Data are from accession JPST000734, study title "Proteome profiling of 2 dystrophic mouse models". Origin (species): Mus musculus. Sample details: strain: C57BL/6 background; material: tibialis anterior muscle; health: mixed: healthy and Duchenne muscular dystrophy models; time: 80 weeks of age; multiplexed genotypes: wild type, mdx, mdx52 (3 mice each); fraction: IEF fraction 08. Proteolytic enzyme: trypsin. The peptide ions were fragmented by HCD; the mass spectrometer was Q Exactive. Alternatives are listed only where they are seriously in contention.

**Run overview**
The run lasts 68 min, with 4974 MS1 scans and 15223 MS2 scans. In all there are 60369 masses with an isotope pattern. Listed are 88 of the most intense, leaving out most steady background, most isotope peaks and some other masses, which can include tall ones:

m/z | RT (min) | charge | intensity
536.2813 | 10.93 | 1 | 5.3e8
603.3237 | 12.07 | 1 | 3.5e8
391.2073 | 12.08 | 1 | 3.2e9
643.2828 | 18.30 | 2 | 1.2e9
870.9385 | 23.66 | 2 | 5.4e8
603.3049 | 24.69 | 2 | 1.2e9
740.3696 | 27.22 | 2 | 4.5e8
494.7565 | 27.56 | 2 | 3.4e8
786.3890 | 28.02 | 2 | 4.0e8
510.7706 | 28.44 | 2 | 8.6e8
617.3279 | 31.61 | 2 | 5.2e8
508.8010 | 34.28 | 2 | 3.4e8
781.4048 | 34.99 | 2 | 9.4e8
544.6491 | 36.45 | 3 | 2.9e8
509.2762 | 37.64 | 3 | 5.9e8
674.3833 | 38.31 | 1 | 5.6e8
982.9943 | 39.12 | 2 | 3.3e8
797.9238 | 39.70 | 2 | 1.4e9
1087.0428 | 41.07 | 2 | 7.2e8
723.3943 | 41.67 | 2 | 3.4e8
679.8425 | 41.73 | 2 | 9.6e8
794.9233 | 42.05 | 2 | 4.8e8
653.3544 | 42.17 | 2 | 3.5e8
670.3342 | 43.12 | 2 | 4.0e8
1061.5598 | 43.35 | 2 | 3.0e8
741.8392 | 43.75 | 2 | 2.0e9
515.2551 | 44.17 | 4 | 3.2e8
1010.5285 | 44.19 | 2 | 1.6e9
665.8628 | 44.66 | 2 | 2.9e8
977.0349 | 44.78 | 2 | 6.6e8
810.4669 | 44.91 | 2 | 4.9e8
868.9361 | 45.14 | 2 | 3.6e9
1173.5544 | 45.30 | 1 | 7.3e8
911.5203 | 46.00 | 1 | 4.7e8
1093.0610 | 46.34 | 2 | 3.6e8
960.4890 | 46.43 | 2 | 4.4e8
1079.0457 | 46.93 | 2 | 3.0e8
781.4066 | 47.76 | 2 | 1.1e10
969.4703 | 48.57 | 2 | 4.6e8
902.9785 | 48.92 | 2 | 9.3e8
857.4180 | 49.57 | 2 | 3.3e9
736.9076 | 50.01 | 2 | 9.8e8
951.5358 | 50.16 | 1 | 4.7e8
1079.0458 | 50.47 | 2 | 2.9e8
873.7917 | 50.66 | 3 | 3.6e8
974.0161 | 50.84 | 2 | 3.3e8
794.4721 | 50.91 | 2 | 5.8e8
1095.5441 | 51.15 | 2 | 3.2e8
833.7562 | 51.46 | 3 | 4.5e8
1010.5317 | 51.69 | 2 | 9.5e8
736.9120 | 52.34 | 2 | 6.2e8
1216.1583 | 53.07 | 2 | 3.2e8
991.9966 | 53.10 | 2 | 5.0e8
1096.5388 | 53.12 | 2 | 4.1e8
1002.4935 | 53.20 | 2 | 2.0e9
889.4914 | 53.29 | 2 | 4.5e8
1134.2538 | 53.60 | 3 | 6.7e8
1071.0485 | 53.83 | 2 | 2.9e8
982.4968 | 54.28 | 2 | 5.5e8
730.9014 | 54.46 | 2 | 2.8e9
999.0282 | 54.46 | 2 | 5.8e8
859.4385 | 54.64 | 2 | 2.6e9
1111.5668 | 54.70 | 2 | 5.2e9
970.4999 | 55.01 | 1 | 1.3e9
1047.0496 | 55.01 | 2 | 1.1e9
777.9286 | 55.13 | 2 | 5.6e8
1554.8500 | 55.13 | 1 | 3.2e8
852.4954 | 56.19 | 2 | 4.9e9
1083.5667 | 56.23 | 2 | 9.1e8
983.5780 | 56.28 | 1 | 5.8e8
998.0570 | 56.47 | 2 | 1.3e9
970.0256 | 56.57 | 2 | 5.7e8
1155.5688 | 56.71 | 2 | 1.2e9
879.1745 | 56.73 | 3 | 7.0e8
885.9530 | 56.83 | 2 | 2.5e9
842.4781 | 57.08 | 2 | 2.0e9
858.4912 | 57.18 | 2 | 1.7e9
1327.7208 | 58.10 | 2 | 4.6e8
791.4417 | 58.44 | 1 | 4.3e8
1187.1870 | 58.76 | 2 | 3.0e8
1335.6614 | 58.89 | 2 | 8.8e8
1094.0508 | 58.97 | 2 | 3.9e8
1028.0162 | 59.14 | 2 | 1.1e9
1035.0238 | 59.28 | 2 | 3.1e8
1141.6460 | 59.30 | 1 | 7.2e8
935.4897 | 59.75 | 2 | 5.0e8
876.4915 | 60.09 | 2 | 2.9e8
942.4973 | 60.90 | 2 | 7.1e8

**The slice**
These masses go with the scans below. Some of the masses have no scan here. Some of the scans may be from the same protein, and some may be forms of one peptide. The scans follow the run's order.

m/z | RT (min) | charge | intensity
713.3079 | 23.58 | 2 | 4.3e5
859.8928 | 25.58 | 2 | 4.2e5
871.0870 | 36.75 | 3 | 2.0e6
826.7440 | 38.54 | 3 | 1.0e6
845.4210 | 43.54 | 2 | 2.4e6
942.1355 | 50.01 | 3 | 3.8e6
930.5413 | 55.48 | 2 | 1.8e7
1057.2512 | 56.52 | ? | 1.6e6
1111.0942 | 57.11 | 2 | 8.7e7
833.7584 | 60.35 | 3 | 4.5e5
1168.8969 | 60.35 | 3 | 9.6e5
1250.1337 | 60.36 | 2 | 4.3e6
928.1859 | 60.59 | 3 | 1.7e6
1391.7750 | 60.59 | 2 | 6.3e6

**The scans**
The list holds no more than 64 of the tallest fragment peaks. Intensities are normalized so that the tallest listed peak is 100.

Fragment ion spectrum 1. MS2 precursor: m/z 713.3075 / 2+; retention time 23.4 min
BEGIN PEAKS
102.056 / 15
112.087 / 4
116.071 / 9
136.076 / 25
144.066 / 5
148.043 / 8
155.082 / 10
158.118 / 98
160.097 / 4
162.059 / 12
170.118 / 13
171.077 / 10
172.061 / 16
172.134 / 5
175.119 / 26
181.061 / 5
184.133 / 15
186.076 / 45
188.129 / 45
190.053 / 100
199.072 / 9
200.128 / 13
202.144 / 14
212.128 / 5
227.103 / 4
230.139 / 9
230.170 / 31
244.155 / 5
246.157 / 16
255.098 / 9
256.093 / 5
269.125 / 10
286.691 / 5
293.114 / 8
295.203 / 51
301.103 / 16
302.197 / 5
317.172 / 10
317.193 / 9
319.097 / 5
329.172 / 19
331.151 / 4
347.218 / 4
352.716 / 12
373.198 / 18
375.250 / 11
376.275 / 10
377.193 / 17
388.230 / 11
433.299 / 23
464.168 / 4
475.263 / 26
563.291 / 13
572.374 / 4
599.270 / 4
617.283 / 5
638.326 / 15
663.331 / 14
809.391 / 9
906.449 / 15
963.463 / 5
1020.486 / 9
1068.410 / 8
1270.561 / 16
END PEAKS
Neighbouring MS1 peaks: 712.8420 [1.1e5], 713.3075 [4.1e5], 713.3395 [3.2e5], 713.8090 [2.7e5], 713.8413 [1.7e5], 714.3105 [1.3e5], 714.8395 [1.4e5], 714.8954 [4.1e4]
ID: (+42.01)-M(+15.99)ESGGPGNYSAAAR
Estimated probability: 99%
Matched peaks:
190.053 → b1
175.119 → y1
475.263 → y5
136.076 → imm Y
246.157 → y2
102.056 → imm E
638.326 → y6
906.449 → y9
162.059 → a1
388.230 → y4
269.125 → PGN internal
809.391 → y8
317.193 → y3
255.098 → b2-CH4SO
1020.486 → y11
963.463 → y10
319.097 → b2
112.087 → imm R-NH3

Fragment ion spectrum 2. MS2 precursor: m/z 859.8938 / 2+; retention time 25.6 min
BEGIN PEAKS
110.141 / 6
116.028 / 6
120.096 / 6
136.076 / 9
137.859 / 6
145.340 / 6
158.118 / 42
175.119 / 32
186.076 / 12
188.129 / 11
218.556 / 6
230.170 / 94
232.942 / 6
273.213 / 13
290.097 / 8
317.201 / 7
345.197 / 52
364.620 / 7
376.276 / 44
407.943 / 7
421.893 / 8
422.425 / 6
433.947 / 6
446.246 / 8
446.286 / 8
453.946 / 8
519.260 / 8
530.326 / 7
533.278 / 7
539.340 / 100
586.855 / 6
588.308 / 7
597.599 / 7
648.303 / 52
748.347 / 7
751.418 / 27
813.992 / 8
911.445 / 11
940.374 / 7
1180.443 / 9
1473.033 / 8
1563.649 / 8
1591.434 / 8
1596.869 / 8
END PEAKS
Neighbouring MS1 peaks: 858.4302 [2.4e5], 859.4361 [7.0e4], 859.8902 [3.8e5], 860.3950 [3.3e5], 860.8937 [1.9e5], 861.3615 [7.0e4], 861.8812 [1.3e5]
ID: (+229.16)-DTSDC(+57.02)C(+57.02)PDYK(+229.16)
Estimated probability: 99%
Matched peaks:
539.340 → y2
230.170 → cleaved tag
345.197 → b1
648.303 → b4
376.276 → y1
751.418 → y4
911.445 → y5
136.076 → imm Y
1180.443 → b8
446.246 → b2
533.278 → b3
317.201 → a1

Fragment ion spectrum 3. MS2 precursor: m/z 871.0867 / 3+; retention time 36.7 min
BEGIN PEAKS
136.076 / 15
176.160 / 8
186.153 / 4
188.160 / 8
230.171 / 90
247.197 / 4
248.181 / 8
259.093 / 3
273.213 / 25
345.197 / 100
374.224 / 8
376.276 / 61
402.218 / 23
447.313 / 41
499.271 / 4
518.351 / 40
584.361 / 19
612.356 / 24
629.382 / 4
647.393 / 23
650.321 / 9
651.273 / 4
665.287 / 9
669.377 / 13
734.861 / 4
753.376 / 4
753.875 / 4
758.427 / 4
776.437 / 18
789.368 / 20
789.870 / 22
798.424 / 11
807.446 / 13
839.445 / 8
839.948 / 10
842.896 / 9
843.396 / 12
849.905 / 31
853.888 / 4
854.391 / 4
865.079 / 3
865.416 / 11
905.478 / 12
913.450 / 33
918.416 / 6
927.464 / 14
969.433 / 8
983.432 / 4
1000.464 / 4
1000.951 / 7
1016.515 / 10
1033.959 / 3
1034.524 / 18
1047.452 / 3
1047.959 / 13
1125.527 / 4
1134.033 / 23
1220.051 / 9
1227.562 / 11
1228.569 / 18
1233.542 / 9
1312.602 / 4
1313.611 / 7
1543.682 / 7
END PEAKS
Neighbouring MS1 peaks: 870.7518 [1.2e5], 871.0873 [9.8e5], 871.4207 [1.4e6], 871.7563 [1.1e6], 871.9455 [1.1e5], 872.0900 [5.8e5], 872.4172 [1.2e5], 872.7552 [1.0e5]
ID: (+229.16)-DGPLGEDSE(+14.02)RYDEEEEAAK(+229.16)
Estimated probability: 70%
Lower-ranked matches: (+229.16)-DGPLGED(+14.02)SERYDEEEEAAK(+229.16) (15%)
Matched peaks (best match):
345.197 → b1
230.171 → cleaved tag
376.276 → y1
447.313 → y2
518.351 → y3
913.450 → b7
849.905 → y12^2
612.356 → b4
402.218 → b2
1134.033 → y18^2
647.393 → y4
789.870 → b12^2 isotope
789.368 → b12^2
584.361 → a4
776.437 → y5
1034.524 → y7
136.076 → imm Y
669.377 → b5
905.478 → y6
865.416 → parent-NH3^3
798.424 → b6
1016.515 → y7-H2O
650.321 → b10^2
374.224 → a2
918.416 → b14^2
854.391 → b13^2 isotope
499.271 → b3
1125.527 → b9-H2O
734.861 → y10^2
758.427 → y5-H2O
853.888 → b13^2
1312.602 → y9
629.382 → y4-H2O
259.093 → EE internal
865.079 → parent-H2O^3
1047.452 → b16^2

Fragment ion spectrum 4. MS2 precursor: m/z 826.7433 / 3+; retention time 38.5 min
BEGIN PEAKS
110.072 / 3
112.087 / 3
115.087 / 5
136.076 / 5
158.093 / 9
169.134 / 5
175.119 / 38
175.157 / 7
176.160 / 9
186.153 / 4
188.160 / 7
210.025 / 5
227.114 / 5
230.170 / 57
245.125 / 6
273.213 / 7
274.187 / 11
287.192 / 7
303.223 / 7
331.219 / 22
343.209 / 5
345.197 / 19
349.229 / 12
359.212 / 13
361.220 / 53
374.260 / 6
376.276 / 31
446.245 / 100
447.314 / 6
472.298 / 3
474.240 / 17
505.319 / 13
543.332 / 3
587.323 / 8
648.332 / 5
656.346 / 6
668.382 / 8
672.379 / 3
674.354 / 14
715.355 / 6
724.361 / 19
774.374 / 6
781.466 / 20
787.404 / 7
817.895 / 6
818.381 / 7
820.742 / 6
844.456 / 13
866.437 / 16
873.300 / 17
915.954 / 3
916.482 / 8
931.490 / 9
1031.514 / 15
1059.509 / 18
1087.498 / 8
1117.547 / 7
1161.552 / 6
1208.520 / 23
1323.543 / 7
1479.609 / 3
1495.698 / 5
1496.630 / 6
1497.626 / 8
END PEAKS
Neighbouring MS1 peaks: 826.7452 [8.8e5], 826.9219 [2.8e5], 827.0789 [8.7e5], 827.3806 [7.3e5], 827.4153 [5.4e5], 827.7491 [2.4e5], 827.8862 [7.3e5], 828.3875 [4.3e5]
ID: (+229.16)-DELSLEDSSRGESPVTADVSR
Estimated probability: 99%
Matched peaks:
446.245 → a2
230.170 → cleaved tag
361.220 → y3
175.119 → y1
724.361 → y14^2
345.197 → b1
1059.509 → b18^2
474.240 → b2
1031.514 → b7
674.354 → b4
844.456 → y8
931.490 → y9
158.093 → y1-NH3
916.482 → b6
587.323 → b3
1117.547 → y11
817.895 → b13^2
820.742 → parent-H2O^3
774.374 → b12^2
656.346 → b4-H2O
715.355 → y14-H2O^2
245.125 → y2-NH3
343.209 → y3-H2O
648.332 → y6
112.087 → imm R-NH3
915.954 → b15^2
Likely interfering peptide: (+229.16)-ELAEDGYSGVEVR, charge 2, m/z 826.92; its peaks: y2 274.187, b2 472.298, b3 543.332, b4 672.379, b5 787.404, y8 866.437

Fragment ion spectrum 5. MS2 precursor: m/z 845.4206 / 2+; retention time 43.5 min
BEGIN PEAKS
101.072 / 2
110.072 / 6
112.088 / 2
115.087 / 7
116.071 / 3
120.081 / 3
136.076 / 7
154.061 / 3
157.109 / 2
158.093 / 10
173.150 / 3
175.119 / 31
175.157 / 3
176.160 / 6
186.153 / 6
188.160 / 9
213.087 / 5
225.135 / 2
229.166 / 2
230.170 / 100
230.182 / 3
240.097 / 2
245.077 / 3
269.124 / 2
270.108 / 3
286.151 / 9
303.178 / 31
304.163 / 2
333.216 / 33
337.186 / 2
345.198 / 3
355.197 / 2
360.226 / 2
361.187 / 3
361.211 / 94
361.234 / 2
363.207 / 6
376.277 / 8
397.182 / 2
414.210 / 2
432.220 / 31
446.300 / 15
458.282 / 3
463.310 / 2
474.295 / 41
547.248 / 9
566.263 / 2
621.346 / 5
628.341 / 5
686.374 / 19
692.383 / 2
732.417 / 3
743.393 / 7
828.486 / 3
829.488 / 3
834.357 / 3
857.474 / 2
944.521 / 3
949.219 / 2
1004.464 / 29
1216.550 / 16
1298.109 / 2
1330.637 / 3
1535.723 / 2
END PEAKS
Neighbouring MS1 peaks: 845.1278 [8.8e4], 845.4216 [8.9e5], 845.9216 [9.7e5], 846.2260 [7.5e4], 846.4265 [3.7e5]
ID: (+229.16)-MLPDGLSAEDEQR
Estimated probability: 99%
Matched peaks:
230.170 → cleaved tag
361.211 → b1
474.295 → b2
333.216 → a1
175.119 → y1
303.178 → y2
432.220 → y3
1004.464 → y9
686.374 → b4
1216.550 → y11
446.300 → a2
158.093 → y1-NH3
286.151 → y2-NH3
547.248 → y4
743.393 → b5
213.087 → PD internal
834.357 → y7
270.108 → PDG internal
245.077 → ED internal
414.210 → y3-H2O
101.072 → imm Q
157.109 → y1-H2O
112.088 → imm R-NH3

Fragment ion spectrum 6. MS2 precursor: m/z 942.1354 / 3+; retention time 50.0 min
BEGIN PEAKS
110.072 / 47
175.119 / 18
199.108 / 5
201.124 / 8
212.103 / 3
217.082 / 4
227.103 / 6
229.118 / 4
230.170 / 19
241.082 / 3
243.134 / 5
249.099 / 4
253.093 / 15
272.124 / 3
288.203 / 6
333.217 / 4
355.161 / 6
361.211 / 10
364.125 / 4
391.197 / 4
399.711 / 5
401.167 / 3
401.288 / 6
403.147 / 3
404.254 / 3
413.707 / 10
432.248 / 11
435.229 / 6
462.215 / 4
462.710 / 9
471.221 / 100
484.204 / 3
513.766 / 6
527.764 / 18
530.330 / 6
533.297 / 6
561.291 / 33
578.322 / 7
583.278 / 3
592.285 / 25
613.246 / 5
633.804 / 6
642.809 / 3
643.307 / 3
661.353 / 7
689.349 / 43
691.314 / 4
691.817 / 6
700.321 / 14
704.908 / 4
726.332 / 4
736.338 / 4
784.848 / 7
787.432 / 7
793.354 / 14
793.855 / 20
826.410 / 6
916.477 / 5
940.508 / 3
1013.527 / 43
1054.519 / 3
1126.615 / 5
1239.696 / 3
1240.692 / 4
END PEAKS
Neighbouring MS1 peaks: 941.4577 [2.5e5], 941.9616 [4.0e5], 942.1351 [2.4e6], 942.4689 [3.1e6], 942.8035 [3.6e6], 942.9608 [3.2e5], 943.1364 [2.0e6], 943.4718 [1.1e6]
ID: (+229.16)-MAEQHDLETDADLLPEQEEIIR
Estimated probability: 99%
Matched peaks:
471.221 → b6^2
110.072 → imm H
1013.527 → y8
689.349 → b4
561.291 → b3
592.285 → b8^2
793.855 → b12^2 isotope
230.170 → cleaved tag
527.764 → b7^2
175.119 → y1
253.093 → HD internal
700.321 → b10^2
793.354 → b12^2
432.248 → b2
361.211 → b1
413.707 → b5^2
462.710 → b6-NH3^2
201.124 → DL-CO internal
787.432 → y6
784.848 → b12-NH3^2
661.353 → a4
633.804 → b9-H2O^2
288.203 → y2
691.817 → b10-H2O^2 isotope
227.103 → PE internal
826.410 → b5
533.297 → a3
355.161 → PEQ internal
530.330 → y4
401.288 → y3
199.108 → PE-CO internal
1126.615 → y9
613.246 → PEQEE internal
916.477 → y7
243.134 → LE internal
229.118 → DL internal
691.314 → b10-H2O^2
462.215 → b6-H2O^2
333.217 → a1
1240.692 → y10 isotope
726.332 → PEQEEI internal
217.082 → TD internal
404.254 → a2
1239.696 → y10
484.204 → PEQE internal
643.307 → b9^2 isotope
1054.519 → b7
583.278 → b8-H2O^2
642.809 → b9^2
403.147 → TDAD internal

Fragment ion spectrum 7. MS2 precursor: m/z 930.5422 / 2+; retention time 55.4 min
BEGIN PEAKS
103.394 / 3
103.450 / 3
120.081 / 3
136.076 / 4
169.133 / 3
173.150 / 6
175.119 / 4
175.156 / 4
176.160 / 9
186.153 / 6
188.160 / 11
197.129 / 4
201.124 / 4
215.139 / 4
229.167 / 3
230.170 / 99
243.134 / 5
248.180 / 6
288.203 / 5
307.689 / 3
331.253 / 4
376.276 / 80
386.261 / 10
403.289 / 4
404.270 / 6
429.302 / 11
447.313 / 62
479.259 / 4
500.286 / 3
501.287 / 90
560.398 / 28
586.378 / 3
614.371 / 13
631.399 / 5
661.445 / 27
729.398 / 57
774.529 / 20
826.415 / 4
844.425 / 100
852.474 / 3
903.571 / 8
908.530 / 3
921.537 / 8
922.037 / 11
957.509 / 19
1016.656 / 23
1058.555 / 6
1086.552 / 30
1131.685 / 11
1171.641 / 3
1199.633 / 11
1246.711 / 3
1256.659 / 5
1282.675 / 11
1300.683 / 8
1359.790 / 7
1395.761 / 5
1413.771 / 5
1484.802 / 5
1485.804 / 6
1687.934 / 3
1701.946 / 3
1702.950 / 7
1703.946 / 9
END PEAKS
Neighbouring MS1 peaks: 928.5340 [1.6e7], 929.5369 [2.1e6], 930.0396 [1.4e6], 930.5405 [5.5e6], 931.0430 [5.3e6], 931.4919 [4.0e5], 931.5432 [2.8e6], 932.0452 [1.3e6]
ID: (+229.16)-RDIDDLELTLAK(+229.16)
Estimated probability: 90%
Matched peaks:
844.425 → b5
230.170 → cleaved tag
376.276 → y1
447.313 → y2
729.398 → b4
1086.552 → b7
560.398 → y3
661.445 → y4
1016.656 → y7
774.529 → y5
957.509 → b6
614.371 → b3
429.302 → y2-H2O
1199.633 → b8
1282.675 → b9-H2O
1131.685 → y8
922.037 → parent-NH3^2
903.571 → y6
1300.683 → b9
921.537 → parent-H2O^2
1359.790 → y10
1485.804 → b11 isotope
1484.802 → b11
1413.771 → b10
243.134 → LE internal
1395.761 → b10-H2O
197.129 → LT-H2O internal
826.415 → b5-H2O
479.259 → b6^2
215.139 → LT internal
1171.641 → a8
586.378 → a3
1246.711 → y9

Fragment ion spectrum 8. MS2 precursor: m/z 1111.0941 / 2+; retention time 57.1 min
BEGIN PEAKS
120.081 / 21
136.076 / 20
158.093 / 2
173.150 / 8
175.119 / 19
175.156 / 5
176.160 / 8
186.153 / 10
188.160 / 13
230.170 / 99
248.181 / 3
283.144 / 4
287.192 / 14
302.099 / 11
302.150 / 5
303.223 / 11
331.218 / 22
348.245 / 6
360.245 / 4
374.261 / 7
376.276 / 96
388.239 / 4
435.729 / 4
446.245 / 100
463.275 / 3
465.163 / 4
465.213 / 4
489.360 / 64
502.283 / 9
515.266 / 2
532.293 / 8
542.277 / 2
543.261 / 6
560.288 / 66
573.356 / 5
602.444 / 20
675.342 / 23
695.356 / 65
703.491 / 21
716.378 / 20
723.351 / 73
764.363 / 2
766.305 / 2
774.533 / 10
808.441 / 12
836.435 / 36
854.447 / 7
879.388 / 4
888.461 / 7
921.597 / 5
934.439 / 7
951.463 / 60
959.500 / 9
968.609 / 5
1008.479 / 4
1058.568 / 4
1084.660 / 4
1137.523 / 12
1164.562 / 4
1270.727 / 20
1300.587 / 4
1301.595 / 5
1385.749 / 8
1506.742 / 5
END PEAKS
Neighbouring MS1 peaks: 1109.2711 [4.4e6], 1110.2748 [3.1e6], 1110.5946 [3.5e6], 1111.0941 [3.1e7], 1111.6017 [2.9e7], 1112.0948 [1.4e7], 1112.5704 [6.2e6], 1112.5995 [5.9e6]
ID: (+229.16)-TDNYIN(+0.98)GEYFATIIK(+229.16)
Estimated probability: 99%
Matched peaks:
446.245 → b2
230.170 → cleaved tag
376.276 → y1
723.351 → b4
560.288 → b3
695.356 → a4
489.360 → y2
951.463 → b6
836.435 → b5
331.218 → b1
703.491 → y4
120.081 → imm F
1270.727 → y9
136.076 → imm Y
602.444 → y3
808.441 → a5
1137.523 → b8
303.223 → a1
302.099 → N(+0.98)GE internal
774.533 → y5
1385.749 → y10
532.293 → a3
934.439 → b6-NH3
543.261 → b3-NH3
921.597 → y6
1301.595 → b9 isotope
1300.587 → b9
1084.660 → y7
465.163 → N(+0.98)GEY internal
1008.479 → b7
542.277 → b3-H2O

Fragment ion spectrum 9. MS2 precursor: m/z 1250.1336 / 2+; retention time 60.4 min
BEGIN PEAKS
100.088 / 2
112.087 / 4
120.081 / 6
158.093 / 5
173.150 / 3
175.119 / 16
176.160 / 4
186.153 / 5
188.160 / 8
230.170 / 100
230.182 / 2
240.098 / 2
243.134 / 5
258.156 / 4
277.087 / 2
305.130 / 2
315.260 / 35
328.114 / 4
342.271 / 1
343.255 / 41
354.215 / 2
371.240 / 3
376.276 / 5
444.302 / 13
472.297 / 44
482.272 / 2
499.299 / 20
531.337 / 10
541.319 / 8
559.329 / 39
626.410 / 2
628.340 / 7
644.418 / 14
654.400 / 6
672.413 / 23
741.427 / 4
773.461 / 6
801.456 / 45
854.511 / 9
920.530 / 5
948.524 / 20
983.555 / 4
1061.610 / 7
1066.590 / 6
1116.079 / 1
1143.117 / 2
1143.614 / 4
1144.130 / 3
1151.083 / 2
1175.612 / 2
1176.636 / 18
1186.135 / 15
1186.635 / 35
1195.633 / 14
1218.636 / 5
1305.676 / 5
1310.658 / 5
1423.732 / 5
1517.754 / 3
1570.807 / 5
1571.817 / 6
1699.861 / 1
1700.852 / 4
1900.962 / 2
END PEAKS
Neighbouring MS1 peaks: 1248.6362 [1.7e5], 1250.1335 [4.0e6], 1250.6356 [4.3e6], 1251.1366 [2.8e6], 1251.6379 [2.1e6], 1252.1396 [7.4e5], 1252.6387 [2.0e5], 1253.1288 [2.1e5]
ID: (+229.16)-IESLEFLDEM(+15.99)ELLEQLM(+15.99)R
Estimated probability: 99%
Matched peaks:
230.170 → cleaved tag
801.456 → b5
472.297 → b2
343.255 → b1
559.329 → b3
315.260 → a1
672.413 → b4
499.299 → y4-CH4SO
948.524 → b6
1176.636 → b8
175.119 → y1
644.418 → a4
444.302 → a2
531.337 → a3
854.511 → y7-CH4SO
541.319 → b3-H2O
1061.610 → b7
628.340 → y5-CH4SO
773.461 → a5
120.081 → imm F
654.400 → b4-H2O
158.093 → y1-NH3
1305.676 → b9
920.530 → a6
243.134 → LE internal
741.427 → y6-CH4SO
258.156 → y2-CH4SO
983.555 → y8-CH4SO
112.087 → imm R-NH3
1517.754 → b11-CH4SO
371.240 → y3-CH4SO
277.087 → EM(+15.99) internal
305.130 → y2-NH3

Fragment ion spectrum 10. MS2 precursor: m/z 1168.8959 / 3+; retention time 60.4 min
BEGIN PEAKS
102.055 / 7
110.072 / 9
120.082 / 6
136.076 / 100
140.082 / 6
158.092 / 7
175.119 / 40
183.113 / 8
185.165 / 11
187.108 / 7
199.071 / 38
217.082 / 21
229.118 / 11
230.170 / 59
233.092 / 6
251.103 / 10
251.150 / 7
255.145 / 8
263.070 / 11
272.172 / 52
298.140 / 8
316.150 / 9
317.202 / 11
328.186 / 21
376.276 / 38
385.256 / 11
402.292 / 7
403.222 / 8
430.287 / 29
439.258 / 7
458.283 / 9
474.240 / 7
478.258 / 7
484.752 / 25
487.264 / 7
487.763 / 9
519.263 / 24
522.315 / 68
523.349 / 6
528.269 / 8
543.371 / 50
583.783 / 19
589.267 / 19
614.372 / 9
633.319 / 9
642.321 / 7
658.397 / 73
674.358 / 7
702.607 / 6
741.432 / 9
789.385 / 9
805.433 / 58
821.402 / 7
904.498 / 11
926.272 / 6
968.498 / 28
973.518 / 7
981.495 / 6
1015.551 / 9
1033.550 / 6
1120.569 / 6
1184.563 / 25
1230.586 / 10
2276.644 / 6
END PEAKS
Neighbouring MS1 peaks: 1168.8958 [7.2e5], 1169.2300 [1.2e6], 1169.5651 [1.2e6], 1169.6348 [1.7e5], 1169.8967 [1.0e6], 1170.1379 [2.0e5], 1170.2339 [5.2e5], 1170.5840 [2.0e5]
ID: (+229.16)-SLIDM(+15.99)YSEVLDVLSDYDASYNTQDHLPR
Estimated probability: 90%
Matched peaks:
136.076 → imm Y
658.397 → b4
522.315 → y4
230.170 → cleaved tag
805.433 → b5
272.172 → y2
543.371 → b3
175.119 → y1
199.071 → SE-H2O internal
430.287 → b2
968.498 → b6
1184.563 → b8
217.082 → SE internal
328.186 → VLD internal
385.256 → y3
263.070 → DM(+15.99) internal
229.118 → ID internal
904.498 → b6-CH4SO
317.202 → b1
251.103 → YS internal
1230.586 → y10
110.072 → imm H
316.150 → SEV internal
741.432 → b5-CH4SO
298.140 → SEV-H2O internal
255.145 → y2-NH3
402.292 → a2
251.150 → HL internal
158.092 → y1-NH3
102.055 → imm E
1120.569 → b8-CH4SO
233.092 → YS-H2O internal

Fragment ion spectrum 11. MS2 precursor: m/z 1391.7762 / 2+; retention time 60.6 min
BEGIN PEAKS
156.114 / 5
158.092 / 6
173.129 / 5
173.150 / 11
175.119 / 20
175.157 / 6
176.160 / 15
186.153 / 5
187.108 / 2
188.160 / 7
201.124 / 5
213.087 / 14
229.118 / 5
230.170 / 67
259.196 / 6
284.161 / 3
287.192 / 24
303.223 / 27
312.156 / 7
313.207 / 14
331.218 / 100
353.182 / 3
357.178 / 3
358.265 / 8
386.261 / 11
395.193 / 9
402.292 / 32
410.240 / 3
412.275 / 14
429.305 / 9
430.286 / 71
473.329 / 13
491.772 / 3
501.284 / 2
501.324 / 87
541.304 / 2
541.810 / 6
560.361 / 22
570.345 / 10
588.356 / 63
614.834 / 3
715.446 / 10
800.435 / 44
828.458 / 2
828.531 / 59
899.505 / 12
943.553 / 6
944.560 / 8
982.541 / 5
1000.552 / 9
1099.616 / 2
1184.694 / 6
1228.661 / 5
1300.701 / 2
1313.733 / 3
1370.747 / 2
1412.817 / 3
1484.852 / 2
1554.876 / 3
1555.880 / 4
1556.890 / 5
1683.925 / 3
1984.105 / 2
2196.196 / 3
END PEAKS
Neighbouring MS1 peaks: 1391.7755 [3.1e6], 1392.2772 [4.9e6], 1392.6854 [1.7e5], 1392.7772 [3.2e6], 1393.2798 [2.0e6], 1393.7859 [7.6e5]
ID: (+229.16)-TVASPDVTVEAAVEQIDIGGVTLLR
Estimated probability: 99%
Matched peaks:
331.218 → b1
501.324 → b3
430.286 → b2
230.170 → cleaved tag
588.356 → b4
828.531 → y8
800.435 → b6
402.292 → a2
303.223 → a1
560.361 → a4
175.119 → y1
213.087 → PD internal
412.275 → b2-H2O
473.329 → a3
899.505 → b7
715.446 → y7
570.345 → b4-H2O
1000.552 → b8
312.156 → PDV internal
1184.694 → y11
158.092 → y1-NH3
943.553 → y9
982.541 → b8-H2O
1228.661 → b10
229.118 → VE internal
201.124 → VT internal
173.129 → VT-CO internal
1556.890 → y15 2nd isotope
1555.880 → y15 isotope
1412.817 → y13
1313.733 → y12
1554.876 → y15
1683.925 → y16
357.178 → VEQ internal
1099.616 → b9
1370.747 → b12

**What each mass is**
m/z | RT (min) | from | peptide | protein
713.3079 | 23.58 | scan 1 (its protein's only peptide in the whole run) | (+42.01)-M(+15.99)ESGGPGNYSAAAR | Rnpep (rests on one peptide)
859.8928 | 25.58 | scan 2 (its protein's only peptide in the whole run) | (+229.16)-DTSDC(+57.02)C(+57.02)PDYK(+229.16) | Tinag (rests on one peptide)
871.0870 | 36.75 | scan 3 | (+229.16)-DGPLGEDSE(+14.02)RYDEEEEAAK(+229.16) (site uncertain) | Gys1
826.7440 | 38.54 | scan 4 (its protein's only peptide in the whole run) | (+229.16)-DELSLEDSSRGESPVTADVSR | Stim2 (rests on one peptide)
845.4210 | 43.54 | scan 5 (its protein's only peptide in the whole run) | (+229.16)-MLPDGLSAEDEQR | Nudt8 (rests on one peptide)
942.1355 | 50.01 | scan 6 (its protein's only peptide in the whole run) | (+229.16)-MAEQHDLETDADLLPEQEEIIR | Ecpas (rests on one peptide)
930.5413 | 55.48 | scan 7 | (+229.16)-RDIDDLELTLAK(+229.16) | Myh7
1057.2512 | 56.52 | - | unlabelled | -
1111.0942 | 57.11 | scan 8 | (+229.16)-TDNYIN(+0.98)GEYFATIIK(+229.16) | Ampd1
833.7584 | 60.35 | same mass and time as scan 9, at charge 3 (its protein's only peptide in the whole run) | (+229.16)-IESLEFLDEM(+15.99)ELLEQLM(+15.99)R | Lcmt1 (rests on one peptide)
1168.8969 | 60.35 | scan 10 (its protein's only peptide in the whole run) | (+229.16)-SLIDM(+15.99)YSEVLDVLSDYDASYNTQDHLPR | Opa1 (rests on one peptide)
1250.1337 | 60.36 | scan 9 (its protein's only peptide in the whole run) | (+229.16)-IESLEFLDEM(+15.99)ELLEQLM(+15.99)R | Lcmt1 (rests on one peptide)
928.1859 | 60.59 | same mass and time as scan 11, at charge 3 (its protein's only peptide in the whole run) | (+229.16)-TVASPDVTVEAAVEQIDIGGVTLLR | Atic (rests on one peptide)
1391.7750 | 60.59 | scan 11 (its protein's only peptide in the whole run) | (+229.16)-TVASPDVTVEAAVEQIDIGGVTLLR | Atic (rests on one peptide)